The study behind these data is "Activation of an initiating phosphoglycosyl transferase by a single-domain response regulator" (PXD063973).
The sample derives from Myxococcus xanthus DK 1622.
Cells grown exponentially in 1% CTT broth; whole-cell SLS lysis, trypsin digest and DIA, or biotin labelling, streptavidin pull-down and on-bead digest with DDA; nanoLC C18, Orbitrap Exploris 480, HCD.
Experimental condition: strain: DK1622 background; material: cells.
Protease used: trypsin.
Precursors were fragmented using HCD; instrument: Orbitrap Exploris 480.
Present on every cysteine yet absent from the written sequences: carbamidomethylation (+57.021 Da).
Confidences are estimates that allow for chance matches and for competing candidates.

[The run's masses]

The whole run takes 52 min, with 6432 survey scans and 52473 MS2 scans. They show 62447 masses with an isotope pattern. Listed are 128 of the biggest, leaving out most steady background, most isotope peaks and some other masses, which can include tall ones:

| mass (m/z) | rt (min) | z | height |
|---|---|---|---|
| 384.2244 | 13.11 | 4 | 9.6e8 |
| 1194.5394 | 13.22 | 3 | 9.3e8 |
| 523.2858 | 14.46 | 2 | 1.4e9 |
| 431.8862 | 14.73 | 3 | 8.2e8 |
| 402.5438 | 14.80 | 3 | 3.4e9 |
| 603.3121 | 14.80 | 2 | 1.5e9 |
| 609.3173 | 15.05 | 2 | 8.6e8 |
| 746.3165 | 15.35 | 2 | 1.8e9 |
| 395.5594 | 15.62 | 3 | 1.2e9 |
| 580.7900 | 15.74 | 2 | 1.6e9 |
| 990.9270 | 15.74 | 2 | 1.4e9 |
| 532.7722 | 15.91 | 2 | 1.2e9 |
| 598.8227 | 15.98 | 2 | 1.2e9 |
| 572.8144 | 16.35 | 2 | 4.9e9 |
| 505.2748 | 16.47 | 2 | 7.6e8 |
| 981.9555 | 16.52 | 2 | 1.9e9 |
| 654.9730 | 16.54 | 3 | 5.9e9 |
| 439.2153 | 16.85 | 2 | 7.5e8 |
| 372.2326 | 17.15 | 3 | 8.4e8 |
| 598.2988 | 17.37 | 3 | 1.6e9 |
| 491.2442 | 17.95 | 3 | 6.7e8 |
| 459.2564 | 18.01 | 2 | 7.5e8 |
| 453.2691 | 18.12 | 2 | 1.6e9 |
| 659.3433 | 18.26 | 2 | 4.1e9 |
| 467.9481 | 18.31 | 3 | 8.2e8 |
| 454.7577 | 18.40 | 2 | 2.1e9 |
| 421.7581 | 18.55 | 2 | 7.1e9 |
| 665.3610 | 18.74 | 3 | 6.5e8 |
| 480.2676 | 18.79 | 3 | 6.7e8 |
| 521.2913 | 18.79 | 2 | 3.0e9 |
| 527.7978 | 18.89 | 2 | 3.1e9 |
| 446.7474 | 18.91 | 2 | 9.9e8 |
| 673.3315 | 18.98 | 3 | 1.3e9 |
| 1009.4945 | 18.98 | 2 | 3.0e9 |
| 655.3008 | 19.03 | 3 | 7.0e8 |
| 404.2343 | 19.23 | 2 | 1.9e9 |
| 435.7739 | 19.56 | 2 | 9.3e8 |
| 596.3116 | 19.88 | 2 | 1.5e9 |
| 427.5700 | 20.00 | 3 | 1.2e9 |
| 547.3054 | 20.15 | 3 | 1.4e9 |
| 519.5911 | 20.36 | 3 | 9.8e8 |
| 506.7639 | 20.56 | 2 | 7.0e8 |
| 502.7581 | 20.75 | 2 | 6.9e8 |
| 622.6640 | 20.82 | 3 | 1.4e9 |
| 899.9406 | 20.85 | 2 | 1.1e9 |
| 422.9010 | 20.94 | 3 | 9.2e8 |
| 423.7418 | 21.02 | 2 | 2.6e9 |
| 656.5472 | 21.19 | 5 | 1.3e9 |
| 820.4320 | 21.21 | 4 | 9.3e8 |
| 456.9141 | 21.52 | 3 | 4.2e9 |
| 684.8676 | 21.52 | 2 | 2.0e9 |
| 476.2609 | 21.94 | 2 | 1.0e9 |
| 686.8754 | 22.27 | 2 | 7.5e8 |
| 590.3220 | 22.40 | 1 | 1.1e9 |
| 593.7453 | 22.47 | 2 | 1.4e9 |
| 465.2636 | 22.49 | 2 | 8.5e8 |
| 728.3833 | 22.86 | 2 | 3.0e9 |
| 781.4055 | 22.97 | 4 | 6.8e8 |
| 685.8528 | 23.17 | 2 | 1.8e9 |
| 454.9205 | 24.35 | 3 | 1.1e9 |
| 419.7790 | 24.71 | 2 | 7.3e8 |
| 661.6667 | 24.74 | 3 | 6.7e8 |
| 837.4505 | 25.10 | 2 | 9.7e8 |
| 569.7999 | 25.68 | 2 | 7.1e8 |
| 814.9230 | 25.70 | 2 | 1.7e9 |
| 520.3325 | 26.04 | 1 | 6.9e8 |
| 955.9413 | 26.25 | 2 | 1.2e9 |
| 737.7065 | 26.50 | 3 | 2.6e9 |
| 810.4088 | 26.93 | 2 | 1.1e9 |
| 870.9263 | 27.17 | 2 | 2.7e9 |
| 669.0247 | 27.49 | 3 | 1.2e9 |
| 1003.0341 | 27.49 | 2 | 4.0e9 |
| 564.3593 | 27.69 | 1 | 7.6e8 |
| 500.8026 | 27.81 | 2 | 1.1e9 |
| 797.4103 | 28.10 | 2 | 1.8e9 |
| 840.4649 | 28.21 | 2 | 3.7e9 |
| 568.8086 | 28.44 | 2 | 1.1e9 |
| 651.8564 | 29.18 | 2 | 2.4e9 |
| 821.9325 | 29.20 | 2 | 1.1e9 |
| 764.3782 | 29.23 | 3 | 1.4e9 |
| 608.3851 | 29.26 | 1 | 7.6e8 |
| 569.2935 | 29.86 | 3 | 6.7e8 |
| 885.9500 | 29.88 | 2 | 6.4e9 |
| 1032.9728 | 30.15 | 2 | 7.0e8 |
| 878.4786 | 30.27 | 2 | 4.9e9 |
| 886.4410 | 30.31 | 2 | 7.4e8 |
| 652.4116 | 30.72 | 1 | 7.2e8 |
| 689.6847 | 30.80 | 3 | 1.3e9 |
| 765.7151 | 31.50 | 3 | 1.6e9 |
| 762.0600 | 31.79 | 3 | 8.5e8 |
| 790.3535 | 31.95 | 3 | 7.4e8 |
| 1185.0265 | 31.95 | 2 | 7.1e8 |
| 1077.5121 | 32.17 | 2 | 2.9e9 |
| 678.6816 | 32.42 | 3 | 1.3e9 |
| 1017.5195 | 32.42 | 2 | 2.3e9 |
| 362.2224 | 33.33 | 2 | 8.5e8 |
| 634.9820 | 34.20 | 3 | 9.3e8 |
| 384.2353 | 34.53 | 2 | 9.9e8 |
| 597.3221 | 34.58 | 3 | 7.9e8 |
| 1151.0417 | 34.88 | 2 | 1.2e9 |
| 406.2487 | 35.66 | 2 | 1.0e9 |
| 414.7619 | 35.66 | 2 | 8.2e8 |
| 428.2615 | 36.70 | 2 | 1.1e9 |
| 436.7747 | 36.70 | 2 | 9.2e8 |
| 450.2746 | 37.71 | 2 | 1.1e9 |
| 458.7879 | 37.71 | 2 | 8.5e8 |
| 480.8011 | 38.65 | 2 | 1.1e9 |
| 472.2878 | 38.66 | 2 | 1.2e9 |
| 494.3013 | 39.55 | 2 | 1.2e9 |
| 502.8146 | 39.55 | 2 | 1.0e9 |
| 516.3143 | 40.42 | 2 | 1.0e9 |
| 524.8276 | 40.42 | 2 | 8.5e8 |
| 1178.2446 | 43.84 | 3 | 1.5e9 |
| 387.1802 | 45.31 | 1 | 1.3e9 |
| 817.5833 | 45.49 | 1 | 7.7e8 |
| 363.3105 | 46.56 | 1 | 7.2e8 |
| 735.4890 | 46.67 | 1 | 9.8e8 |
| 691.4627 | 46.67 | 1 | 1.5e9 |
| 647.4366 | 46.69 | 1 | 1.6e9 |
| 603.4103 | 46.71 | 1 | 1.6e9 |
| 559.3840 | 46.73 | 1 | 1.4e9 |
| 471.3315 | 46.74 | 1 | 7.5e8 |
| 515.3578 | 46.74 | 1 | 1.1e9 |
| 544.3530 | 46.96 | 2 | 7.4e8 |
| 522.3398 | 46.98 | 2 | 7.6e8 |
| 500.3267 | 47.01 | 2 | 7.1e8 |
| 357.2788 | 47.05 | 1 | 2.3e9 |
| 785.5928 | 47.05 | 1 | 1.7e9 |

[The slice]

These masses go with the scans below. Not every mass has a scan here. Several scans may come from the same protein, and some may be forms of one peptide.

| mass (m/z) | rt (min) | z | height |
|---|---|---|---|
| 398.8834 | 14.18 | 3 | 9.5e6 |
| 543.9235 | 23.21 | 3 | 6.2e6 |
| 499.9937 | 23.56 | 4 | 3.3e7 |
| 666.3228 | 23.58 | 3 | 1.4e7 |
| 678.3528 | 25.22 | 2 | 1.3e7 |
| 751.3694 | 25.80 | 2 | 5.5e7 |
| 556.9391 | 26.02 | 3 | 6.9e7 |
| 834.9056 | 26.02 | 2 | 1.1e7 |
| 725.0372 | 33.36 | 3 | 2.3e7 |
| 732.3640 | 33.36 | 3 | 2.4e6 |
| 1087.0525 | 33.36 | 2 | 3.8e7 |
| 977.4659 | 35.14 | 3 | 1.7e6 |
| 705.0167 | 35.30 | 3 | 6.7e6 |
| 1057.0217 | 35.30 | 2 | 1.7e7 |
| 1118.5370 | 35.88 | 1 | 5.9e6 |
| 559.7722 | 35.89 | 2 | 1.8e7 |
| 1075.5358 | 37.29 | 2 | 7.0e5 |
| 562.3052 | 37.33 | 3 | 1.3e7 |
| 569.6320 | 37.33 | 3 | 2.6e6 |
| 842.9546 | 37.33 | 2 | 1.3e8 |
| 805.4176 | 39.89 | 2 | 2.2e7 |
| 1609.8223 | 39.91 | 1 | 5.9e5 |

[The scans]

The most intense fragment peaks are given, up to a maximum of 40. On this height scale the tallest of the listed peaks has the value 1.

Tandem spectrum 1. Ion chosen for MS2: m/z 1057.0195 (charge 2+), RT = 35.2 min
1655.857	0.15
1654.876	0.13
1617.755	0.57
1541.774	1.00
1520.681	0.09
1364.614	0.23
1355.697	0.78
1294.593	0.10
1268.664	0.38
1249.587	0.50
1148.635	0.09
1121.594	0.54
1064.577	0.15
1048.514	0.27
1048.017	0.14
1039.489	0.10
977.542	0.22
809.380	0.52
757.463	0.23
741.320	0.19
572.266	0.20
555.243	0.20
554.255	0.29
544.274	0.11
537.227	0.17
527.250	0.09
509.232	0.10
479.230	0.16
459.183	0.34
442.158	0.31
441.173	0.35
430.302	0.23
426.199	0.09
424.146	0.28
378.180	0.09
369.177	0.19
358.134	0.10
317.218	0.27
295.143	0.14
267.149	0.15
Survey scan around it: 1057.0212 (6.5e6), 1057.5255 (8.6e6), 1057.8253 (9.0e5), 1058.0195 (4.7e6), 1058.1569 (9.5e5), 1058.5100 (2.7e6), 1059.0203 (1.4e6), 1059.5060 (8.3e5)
Proposed peptide: QDNTIWSFGSGYGGNVLLGK (0.99)
Protein: Phosphoenolpyruvate carboxykinase [GTP] (pckG, Q1DCV2)
What each peak is: y3 = 317.218, b3 = 358.134, y4 = 430.302, b4-H2O = 441.173, b4-NH3 = 442.158, b4 = 459.183, a5 = 544.274, b5-H2O = 554.255, b5-NH3 = 555.243, b5 = 572.266, b6-NH3 = 741.320, y8 = 757.463, y10 = 977.542, precursor-H2O^2 = 1048.017, precursor-NH3^2 = 1048.514, y11 = 1064.577, y12 = 1121.594, y13 = 1268.664, y14 = 1355.697, y15 = 1541.774

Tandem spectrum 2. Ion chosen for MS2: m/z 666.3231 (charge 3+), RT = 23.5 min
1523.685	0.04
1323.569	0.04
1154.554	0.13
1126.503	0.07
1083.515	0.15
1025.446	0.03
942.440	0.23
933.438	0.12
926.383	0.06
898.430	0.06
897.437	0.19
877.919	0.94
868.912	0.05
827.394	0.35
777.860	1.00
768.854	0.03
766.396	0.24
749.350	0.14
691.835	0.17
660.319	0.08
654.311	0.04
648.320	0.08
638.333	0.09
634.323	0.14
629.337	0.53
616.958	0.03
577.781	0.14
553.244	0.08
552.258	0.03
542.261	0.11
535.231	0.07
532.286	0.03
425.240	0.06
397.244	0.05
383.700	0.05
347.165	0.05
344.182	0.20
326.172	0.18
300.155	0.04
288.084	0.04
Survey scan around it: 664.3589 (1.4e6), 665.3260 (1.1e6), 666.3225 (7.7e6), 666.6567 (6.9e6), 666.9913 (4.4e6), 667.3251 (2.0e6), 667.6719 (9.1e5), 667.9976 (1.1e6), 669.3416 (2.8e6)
Proposed peptide: IETVGDDIAWMHPGKDGR (0.99)
Protein: Phosphoenolpyruvate carboxykinase [GTP] (pckG, Q1DCV2)
What each peak is: internal-GDD = 288.084, internal-DIA = 300.155, b3-H2O = 326.172, b3 = 344.182, y3 = 347.165, y7^2 = 383.700, b4-H2O = 425.240, y5 = 532.286, y9^2 = 542.261, y10^2 = 577.781, y6 = 629.337, y11^2 = 634.323, precursor-H2O^3 = 660.319, y12^2 = 691.835, y13^2 = 749.350, y7 = 766.396, y14-H2O^2 = 768.854, y14^2 = 777.860, y15^2 = 827.394, y16-H2O^2 = 868.912, y16^2 = 877.919, y8 = 897.437, y17-H2O^2 = 933.438, y17^2 = 942.440, y9 = 1083.515, y10 = 1154.554

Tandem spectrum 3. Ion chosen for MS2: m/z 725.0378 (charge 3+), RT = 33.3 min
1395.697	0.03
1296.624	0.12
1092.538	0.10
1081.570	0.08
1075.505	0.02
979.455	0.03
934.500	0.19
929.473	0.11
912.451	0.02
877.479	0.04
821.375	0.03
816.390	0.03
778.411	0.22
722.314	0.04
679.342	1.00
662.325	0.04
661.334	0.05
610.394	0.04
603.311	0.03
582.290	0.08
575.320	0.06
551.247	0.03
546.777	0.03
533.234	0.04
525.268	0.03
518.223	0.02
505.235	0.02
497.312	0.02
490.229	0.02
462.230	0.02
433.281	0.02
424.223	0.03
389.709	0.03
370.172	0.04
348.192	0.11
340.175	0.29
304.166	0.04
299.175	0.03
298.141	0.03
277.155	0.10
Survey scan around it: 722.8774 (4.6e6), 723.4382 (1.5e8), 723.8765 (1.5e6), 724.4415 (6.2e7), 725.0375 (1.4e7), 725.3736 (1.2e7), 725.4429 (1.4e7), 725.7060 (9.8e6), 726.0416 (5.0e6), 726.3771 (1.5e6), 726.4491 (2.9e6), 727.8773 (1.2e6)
Proposed peptide: LYAINPEAGYFGVVPGTNYK (0.99)
Protein: Phosphoenolpyruvate carboxykinase [GTP] (pckG, Q1DCV2)
What each peak is: b2 = 277.155, internal-PEA = 298.141, internal-FGV = 304.166, y6^2 = 340.175, b3 = 348.192, internal-PGTN = 370.172, y7^2 = 389.709, y3 = 424.223, internal-PEAGY = 518.223, y4 = 525.268, internal-PGTNY = 533.234, b5 = 575.320, y5 = 582.290, y6-H2O = 661.334, y6 = 679.342, y7 = 778.411, y8 = 877.479, b9-NH3 = 912.451, b9 = 929.473, y9 = 934.500, b10-NH3 = 1075.505, y10 = 1081.570, b10 = 1092.538, b12 = 1296.624, b13 = 1395.697

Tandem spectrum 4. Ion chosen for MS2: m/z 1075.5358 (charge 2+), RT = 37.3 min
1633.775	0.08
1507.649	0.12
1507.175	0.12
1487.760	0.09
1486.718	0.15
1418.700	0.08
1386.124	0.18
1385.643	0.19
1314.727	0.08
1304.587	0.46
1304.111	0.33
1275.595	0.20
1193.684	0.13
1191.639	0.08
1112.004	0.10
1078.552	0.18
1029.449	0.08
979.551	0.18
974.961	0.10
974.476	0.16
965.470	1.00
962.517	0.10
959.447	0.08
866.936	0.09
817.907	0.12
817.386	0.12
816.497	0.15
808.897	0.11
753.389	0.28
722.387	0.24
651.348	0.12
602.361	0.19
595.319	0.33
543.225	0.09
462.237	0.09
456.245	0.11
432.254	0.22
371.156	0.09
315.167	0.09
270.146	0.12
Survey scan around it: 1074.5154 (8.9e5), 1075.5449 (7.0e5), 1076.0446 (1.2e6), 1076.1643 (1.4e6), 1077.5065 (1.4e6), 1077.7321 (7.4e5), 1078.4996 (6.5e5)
Proposed peptide: TNPNAMESIAKDTIFTNVAL (0.40); alternatively none of these (0.60)
Protein: Phosphoenolpyruvate carboxykinase [GTP] (pckG, Q1DCV2), if the peptide is right
What each peak is: b15-NH3^2 = 808.897, b15^2 = 817.386, y15-H2O^2 = 817.907, b18-H2O^2 = 965.470, b18^2 = 974.476, b10 = 1029.449, b14 = 1486.718, b15 = 1633.775

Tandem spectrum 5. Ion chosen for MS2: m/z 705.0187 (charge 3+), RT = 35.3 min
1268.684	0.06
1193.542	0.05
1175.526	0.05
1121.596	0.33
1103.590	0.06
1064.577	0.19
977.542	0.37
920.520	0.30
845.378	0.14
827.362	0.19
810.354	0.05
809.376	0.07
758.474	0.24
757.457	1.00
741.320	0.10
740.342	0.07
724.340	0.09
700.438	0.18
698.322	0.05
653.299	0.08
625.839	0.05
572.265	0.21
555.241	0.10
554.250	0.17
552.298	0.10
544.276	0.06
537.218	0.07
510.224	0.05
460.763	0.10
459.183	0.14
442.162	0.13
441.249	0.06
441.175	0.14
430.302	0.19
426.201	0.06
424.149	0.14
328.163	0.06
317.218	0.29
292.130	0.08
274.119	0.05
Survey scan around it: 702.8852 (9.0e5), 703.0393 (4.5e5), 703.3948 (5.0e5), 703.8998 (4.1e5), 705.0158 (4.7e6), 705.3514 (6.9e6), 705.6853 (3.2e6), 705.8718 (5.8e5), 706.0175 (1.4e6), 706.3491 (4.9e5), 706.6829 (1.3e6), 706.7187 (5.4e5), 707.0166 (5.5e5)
Same neutral mass as scan 1, at another charge and at about the same time. Recurring here: scan 1's b4, b5, y3, y4, y8, y10, y11 and y12.
Proposed peptide: QDNTIWSFGSGYGGNVLLGK (0.99)
Protein: Phosphoenolpyruvate carboxykinase [GTP] (pckG, Q1DCV2)
What each peak is: internal-WS = 274.119, internal-SFG = 292.130, y3 = 317.218, internal-GGNV = 328.163, y4 = 430.302, b4-H2O = 441.175, b4 = 459.183, y9^2 = 460.763, a5 = 544.276, y12-H2O^2 = 552.298, b5-NH3 = 555.241, b5 = 572.265, y7 = 700.438, b6-H2O = 740.342, b6-NH3 = 741.320, y8 = 757.457, b7-H2O = 827.362, b7 = 845.378, y9 = 920.520, y10 = 977.542, y11 = 1064.577, y12-H2O = 1103.590, y12 = 1121.596

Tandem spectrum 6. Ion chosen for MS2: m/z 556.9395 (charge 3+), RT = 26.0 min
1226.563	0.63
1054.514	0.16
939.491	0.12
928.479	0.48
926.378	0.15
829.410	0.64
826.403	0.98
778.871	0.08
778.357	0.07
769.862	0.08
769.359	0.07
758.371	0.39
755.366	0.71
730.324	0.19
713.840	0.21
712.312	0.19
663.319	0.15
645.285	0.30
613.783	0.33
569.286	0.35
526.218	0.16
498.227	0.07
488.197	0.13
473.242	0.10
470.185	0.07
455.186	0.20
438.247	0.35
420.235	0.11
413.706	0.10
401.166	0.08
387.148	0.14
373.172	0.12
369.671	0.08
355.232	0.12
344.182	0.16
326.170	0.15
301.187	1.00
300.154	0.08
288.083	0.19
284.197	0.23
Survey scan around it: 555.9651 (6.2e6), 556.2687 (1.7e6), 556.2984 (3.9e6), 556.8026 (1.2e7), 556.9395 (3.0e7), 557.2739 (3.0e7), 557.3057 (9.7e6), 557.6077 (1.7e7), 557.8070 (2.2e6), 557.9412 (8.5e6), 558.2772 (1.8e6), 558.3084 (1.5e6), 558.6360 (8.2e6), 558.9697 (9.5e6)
Against scan 2, the neutral mass is about 328.15 Da lighter. Recurring here: scan 2's b3. Shifted by that mass: that scan's y6 to 301.187 (y3 here), y7 to 438.247 (y4 here), y8 to 569.286 (y5 here), y9 to 755.366 (y6 here), y10 to 826.403 (y7 here).
Proposed peptide: IETVGDDIAWMHPGK (0.99)
Protein: Phosphoenolpyruvate carboxykinase [GTP] (pckG, Q1DCV2)
What each peak is: internal-GDD = 288.083, internal-DIA = 300.154, y3 = 301.187, b3-H2O = 326.170, b3 = 344.182, y6-NH3^2 = 369.671, internal-TVGD = 373.172, internal-VGDD = 387.148, internal-GDDI = 401.166, y7^2 = 413.706, y4-H2O = 420.235, y4 = 438.247, internal-WMH = 455.186, y5 = 569.286, y11^2 = 613.783, y12^2 = 663.319, b7-H2O = 712.312, y13^2 = 713.840, b7 = 730.324, y6 = 755.366, y14-H2O^2 = 769.359, y14-H2O^2+i = 769.862, y14^2 = 778.357, y7 = 826.403, y8 = 939.491, y9 = 1054.514, y11 = 1226.563
Looks chimeric with: ALVALGDYYK/2 at m/z 556.81, with b3 = 284.197, b4 = 355.232, y3 = 473.242, y5 = 645.285, y6 = 758.371, y7 = 829.410, y8 = 928.479

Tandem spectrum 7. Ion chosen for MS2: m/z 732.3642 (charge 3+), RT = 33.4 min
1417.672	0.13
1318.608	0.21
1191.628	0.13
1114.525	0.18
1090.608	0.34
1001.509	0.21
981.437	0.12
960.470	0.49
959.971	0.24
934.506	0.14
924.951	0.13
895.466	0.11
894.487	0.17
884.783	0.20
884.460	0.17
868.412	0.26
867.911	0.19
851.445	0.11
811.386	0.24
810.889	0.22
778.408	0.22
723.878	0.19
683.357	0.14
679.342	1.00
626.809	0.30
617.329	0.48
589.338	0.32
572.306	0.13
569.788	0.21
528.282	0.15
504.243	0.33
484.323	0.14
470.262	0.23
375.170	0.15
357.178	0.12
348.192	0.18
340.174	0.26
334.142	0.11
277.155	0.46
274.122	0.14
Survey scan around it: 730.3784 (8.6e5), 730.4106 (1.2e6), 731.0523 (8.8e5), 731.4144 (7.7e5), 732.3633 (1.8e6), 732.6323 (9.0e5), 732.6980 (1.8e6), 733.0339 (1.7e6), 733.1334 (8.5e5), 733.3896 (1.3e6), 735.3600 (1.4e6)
Proposed peptide: LYAINPEAGYFGVVPGTNYK + a sodium ion in place of a proton (+21.982 Da) (site open) (0.40); alternatively none of these (0.60)
Protein: Phosphoenolpyruvate carboxykinase [GTP] (pckG, Q1DCV2), if the peptide is right
What each peak is: b2 = 277.155, y6^2 = 340.174, b3 = 348.192, y6 = 679.342, y7 = 778.408, y15^2 = 810.889, y15^2+i = 811.386, y16^2 = 867.911, y16^2+i = 868.412, y9 = 934.506, y18^2 = 959.971, y18^2+i = 960.470, b10 = 1114.525, b12 = 1318.608, b13 = 1417.672

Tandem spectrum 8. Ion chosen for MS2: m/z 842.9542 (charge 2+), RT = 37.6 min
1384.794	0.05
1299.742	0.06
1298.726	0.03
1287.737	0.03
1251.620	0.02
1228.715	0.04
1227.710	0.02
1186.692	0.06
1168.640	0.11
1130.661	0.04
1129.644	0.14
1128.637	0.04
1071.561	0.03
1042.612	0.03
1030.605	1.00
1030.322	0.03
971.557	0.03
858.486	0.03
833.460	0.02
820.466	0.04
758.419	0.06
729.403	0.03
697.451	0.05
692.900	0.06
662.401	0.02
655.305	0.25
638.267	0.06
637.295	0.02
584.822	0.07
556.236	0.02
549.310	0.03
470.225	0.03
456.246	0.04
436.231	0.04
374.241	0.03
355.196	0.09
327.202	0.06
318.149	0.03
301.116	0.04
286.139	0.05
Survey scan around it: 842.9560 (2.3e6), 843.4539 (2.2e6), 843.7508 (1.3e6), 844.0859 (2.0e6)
Proposed peptide: ANDPTGVPISALIFGGR (0.99)
Protein: Phosphoenolpyruvate carboxykinase [GTP] (pckG, Q1DCV2)
What each peak is: b3 = 301.116, internal-PTGV = 355.196, internal-LIF = 374.241, y4 = 436.231, y5 = 549.310, b6 = 556.236, b7-H2O = 637.295, b7 = 655.305, y6 = 662.401, y14^2 = 692.900, y8 = 820.466, y10 = 1030.605, y12 = 1186.692, y13 = 1287.737, y14 = 1384.794
Looks chimeric with: DLGVAVSALVGNAELVR/2 at m/z 841.98, with b3 = 286.139, b5 = 456.246, y7 = 758.419, y11 = 1128.637, y12 = 1227.710

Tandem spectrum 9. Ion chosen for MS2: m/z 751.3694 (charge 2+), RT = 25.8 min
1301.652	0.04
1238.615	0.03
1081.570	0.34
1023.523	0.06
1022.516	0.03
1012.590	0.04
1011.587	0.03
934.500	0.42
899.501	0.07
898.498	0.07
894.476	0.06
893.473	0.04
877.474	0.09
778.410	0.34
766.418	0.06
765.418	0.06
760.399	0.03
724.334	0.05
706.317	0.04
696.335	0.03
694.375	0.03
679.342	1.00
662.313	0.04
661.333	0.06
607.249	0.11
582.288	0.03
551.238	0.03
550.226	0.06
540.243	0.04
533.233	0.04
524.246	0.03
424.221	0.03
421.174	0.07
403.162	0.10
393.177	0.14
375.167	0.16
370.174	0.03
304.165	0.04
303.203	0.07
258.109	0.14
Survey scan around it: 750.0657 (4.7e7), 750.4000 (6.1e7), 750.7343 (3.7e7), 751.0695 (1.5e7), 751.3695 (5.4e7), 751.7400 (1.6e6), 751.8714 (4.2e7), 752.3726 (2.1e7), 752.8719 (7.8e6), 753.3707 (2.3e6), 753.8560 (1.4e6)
Compared with scan 3, the neutral mass is about 671.37 Da lighter. The peaks in common include scan 3's y3, y5, y6, y7, y8, y9 and y10. Moved by the same mass: scan 3's b9 to 258.109 (b3 here), b10 to 421.174 (b4 here), b13 to 724.334 (b7 here).
Proposed peptide: EAGYFGVVPGTNYK (0.99)
Protein: Phosphoenolpyruvate carboxykinase [GTP] (pckG, Q1DCV2)
What each peak is: b3 = 258.109, internal-FGV = 304.165, internal-PGTN = 370.174, a4 = 393.177, b4-H2O = 403.162, b4 = 421.174, y3 = 424.221, internal-PGTNY = 533.233, b5-H2O = 550.226, y5 = 582.288, b6-H2O = 607.249, y6-H2O = 661.333, y6-NH3 = 662.313, y6 = 679.342, a7 = 696.335, b7-H2O = 706.317, b7 = 724.334, y7-H2O = 760.399, y7 = 778.410, y8 = 877.474, y9 = 934.500, y10 = 1081.570, y12 = 1301.652

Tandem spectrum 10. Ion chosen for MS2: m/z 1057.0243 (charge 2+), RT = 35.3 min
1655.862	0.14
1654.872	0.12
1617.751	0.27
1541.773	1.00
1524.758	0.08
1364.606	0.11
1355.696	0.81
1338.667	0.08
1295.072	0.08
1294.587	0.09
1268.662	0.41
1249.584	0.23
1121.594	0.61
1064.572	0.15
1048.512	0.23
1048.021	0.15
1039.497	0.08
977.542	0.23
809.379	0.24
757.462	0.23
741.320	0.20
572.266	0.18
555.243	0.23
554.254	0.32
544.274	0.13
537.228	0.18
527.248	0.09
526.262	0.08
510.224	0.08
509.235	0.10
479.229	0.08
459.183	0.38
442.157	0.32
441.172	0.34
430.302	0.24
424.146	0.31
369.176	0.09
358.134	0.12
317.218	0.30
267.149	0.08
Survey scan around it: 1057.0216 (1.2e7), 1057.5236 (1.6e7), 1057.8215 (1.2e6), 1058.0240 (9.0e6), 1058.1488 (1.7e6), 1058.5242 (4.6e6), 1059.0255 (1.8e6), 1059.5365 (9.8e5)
Same neutral mass as scan 5, at another charge and at about the same time. Recurring here: scan 5's b4, b5, y3, y4, y8, y10, y11 and y12.
Proposed peptide: QDNTIWSFGSGYGGNVLLGK (0.99)
Protein: Phosphoenolpyruvate carboxykinase [GTP] (pckG, Q1DCV2)
What each peak is: y3 = 317.218, b3 = 358.134, y4 = 430.302, b4-H2O = 441.172, b4-NH3 = 442.157, b4 = 459.183, a5 = 544.274, b5-H2O = 554.254, b5-NH3 = 555.243, b5 = 572.266, b6-NH3 = 741.320, y8 = 757.462, y10 = 977.542, precursor-H2O^2 = 1048.021, precursor-NH3^2 = 1048.512, y11 = 1064.572, y12 = 1121.594, y13 = 1268.662, y14-NH3 = 1338.667, y14 = 1355.696, y15-NH3 = 1524.758, y15 = 1541.773

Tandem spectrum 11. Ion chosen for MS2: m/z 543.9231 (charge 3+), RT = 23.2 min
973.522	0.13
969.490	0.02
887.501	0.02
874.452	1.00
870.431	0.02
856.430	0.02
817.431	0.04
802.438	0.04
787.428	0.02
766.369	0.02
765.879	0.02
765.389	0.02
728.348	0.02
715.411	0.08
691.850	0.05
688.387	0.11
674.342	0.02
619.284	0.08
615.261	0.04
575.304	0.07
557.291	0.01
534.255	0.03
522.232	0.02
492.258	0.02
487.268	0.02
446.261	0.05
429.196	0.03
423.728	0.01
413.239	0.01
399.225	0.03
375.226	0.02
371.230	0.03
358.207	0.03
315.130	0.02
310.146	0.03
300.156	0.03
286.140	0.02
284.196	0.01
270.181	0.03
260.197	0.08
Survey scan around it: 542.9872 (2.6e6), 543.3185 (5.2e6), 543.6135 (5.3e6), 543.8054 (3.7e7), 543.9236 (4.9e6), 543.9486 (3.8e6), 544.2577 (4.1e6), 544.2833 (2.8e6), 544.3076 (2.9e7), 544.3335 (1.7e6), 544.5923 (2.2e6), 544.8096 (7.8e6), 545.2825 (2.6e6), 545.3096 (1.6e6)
Proposed peptide: GETTYVAAAFPSACGK (0.60); alternatively none of these (0.40)
Protein: Phosphoenolpyruvate carboxykinase [GTP] (pckG, Q1DCV2), if the peptide is right
What each peak is: y6^2 = 310.146, y5 = 522.232, y6 = 619.284, y7 = 766.369

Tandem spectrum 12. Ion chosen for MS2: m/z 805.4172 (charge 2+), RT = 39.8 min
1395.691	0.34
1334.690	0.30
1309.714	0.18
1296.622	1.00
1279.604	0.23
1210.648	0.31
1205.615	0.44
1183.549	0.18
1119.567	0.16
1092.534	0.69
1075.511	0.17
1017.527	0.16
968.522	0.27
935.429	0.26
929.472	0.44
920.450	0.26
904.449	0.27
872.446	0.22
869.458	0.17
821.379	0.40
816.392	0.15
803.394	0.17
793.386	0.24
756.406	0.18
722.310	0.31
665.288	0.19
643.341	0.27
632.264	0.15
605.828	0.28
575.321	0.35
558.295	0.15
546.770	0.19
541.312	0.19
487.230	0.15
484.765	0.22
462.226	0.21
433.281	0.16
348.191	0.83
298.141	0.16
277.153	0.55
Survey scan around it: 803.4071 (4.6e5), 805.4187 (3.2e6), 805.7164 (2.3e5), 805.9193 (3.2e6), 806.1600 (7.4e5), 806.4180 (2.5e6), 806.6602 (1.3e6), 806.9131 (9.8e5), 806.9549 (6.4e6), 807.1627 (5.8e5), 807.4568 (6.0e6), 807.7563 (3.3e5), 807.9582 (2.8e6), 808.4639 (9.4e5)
Against scan 3, this peptide measures about 563.27 Da lighter. Shared peaks include scan 3's b2, b3, b5, b9, b10, b12 and b13.
Proposed peptide: LYAINPEAGYFGVVP (0.99)
Protein: Phosphoenolpyruvate carboxykinase [GTP] (pckG, Q1DCV2)
What each peak is: b2 = 277.153, internal-PEA = 298.141, b3 = 348.191, b5-NH3 = 558.295, b5 = 575.321, internal-PEAGYF = 665.288, b8 = 872.446, y9-H2O = 920.450, b9 = 929.472, b10-NH3 = 1075.511, b10 = 1092.534, b12-NH3 = 1279.604, b12 = 1296.622, b13 = 1395.691

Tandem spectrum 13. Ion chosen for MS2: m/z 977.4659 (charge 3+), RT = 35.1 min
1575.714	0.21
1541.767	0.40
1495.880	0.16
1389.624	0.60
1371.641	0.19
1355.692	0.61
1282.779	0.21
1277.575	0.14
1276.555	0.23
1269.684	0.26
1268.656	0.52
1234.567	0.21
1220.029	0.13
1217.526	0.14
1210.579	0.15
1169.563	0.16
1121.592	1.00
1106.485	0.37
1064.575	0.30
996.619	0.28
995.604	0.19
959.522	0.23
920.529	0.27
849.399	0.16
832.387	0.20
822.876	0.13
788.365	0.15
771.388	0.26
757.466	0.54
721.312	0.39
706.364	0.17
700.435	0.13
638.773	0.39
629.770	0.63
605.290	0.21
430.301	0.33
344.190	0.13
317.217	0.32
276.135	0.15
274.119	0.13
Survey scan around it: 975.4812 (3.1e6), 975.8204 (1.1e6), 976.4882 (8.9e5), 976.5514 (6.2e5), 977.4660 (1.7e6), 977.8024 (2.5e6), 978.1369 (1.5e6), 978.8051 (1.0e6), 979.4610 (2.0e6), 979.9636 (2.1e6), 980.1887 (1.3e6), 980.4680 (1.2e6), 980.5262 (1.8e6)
Against scan 5, this peptide measures about 817.34 Da heavier. The peaks in common include scan 5's y3, y4, y7, y8, y9, y11 and y12. Moved by the same mass: scan 5's b5 to 1389.624 (b11 here).
Proposed peptide: YICHFPQDNTIWSFGSGYGGNVLLGK (0.90)
Protein: Phosphoenolpyruvate carboxykinase [GTP] (pckG, Q1DCV2)
What each peak is: internal-IC = 274.119, y3 = 317.217, y4 = 430.301, b10-H2O^2 = 629.770, b10^2 = 638.773, y7 = 700.435, b5 = 721.312, y8 = 757.466, y15^2 = 771.388, b12^2 = 788.365, b13-H2O^2 = 822.876, y9 = 920.529, y11 = 1064.575, y12 = 1121.592, y13 = 1268.656, b10 = 1276.555, y14 = 1355.692, b11 = 1389.624, y15 = 1541.767, b12 = 1575.714

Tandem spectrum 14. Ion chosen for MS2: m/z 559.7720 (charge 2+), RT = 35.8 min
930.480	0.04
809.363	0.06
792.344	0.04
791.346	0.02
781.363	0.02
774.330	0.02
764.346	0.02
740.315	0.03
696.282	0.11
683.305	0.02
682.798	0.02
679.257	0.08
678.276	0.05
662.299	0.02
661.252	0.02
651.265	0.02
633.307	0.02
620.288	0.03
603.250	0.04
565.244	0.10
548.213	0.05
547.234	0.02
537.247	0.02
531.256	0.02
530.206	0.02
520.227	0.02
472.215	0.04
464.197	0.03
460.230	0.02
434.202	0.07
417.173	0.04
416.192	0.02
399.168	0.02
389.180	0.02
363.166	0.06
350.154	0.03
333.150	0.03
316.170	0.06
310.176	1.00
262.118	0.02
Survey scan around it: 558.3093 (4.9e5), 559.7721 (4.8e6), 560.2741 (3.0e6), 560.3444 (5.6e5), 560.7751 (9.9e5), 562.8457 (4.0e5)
Proposed peptide: TNFAMMIPPP (0.99)
Protein: Phosphoenolpyruvate carboxykinase [GTP] (pckG, Q1DCV2)
What each peak is: internal-NF = 262.118, y3 = 310.176, internal-FAM = 350.154, b3 = 363.166, b4-H2O = 416.192, b4-NH3 = 417.173, b4 = 434.202, internal-NFAM = 464.197, a5 = 537.247, b5-H2O = 547.234, b5-NH3 = 548.213, b5 = 565.244, b6-H2O = 678.276, b6-NH3 = 679.257, b6 = 696.282, b7-NH3 = 792.344, b7 = 809.363

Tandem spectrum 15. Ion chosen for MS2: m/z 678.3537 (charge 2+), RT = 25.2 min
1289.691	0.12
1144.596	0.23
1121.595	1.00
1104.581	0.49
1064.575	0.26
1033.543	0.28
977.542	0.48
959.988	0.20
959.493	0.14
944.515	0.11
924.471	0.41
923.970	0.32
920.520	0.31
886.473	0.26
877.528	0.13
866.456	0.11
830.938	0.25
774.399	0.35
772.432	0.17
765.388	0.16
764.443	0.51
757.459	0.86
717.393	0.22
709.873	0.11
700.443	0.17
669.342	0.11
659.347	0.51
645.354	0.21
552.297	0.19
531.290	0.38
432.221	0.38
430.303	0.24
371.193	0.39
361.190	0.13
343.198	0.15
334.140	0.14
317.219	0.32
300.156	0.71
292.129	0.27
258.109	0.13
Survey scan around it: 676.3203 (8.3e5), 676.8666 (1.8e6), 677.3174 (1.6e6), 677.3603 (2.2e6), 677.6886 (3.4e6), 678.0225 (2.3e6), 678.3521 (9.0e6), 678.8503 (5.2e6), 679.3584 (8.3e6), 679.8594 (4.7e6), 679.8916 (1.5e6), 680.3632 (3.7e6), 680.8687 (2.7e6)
Against scan 1, the neutral mass is about 757.33 Da lighter. Recurring here: that scan's y3, y4, y8, y10, y11 and y12.
Proposed peptide: SFGSGYGGNVLLGK (0.99)
Protein: Phosphoenolpyruvate carboxykinase [GTP] (pckG, Q1DCV2)
What each peak is: b3 = 292.129, y3 = 317.219, y4 = 430.303, y12-H2O^2 = 552.297, precursor-H2O^2 = 669.342, y7 = 700.443, y8 = 757.459, y9 = 920.520, y10 = 977.542, y11 = 1064.575, y12 = 1121.595

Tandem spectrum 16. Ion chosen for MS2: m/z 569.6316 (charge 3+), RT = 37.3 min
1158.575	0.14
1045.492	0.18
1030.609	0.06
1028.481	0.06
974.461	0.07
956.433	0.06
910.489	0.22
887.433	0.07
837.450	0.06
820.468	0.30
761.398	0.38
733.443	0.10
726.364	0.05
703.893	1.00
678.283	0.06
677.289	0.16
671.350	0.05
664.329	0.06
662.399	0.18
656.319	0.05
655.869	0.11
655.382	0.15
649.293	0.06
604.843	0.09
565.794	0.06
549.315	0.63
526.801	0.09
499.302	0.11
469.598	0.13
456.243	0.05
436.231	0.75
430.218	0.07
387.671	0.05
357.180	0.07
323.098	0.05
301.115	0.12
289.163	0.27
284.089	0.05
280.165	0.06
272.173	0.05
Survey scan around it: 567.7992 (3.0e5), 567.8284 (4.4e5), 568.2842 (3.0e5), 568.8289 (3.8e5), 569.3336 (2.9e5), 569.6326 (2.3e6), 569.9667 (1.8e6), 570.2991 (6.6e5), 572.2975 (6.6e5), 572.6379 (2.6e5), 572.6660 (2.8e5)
Proposed peptide: no peptide assigned

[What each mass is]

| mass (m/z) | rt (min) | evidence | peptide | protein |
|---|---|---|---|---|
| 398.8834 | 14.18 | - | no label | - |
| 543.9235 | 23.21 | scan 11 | GETTYVAAAFPSACGK (uncertain) | pckG, if the peptide is right |
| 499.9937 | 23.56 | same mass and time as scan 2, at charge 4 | IETVGDDIAWMHPGKDGR | pckG |
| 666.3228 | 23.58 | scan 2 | IETVGDDIAWMHPGKDGR | pckG |
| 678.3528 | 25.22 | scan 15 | SFGSGYGGNVLLGK | pckG |
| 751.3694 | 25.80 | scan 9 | EAGYFGVVPGTNYK | pckG |
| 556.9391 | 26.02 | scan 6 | IETVGDDIAWMHPGK | pckG |
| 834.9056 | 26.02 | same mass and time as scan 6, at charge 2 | IETVGDDIAWMHPGK | pckG |
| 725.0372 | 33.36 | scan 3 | LYAINPEAGYFGVVPGTNYK | pckG |
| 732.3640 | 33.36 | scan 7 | LYAINPEAGYFGVVPGTNYK with a sodium ion in place of a proton (+21.982 Da) (unlocalised) (only a guess) | pckG, if the peptide is right |
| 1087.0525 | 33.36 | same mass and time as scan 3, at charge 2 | LYAINPEAGYFGVVPGTNYK | pckG |
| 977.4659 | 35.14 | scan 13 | YICHFPQDNTIWSFGSGYGGNVLLGK | pckG |
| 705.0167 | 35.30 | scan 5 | QDNTIWSFGSGYGGNVLLGK | pckG |
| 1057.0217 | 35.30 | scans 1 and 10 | QDNTIWSFGSGYGGNVLLGK | pckG |
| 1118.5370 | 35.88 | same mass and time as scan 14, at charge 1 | TNFAMMIPPP | pckG |
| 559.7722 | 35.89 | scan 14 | TNFAMMIPPP | pckG |
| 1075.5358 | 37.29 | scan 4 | TNPNAMESIAKDTIFTNVAL (only a guess) | pckG, if the peptide is right |
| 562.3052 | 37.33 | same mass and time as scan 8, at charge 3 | ANDPTGVPISALIFGGR | pckG |
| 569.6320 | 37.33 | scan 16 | no label | - |
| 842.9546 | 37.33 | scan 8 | ANDPTGVPISALIFGGR | pckG |
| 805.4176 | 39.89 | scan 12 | LYAINPEAGYFGVVP | pckG |
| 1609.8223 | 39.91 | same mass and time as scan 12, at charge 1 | LYAINPEAGYFGVVP | pckG |

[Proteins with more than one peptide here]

- Scans 1, 2, 3, 5, 6, 8, 9, 10, 12, 13, 14 and 15: 10 peptides of Phosphoenolpyruvate carboxykinase [GTP] (pckG, Q1DCV2). These scans cover residues 193-218, 266-275, 282-319 and 395-411 of its 597 residues. Scans 4, 7 and 11 may belong here too.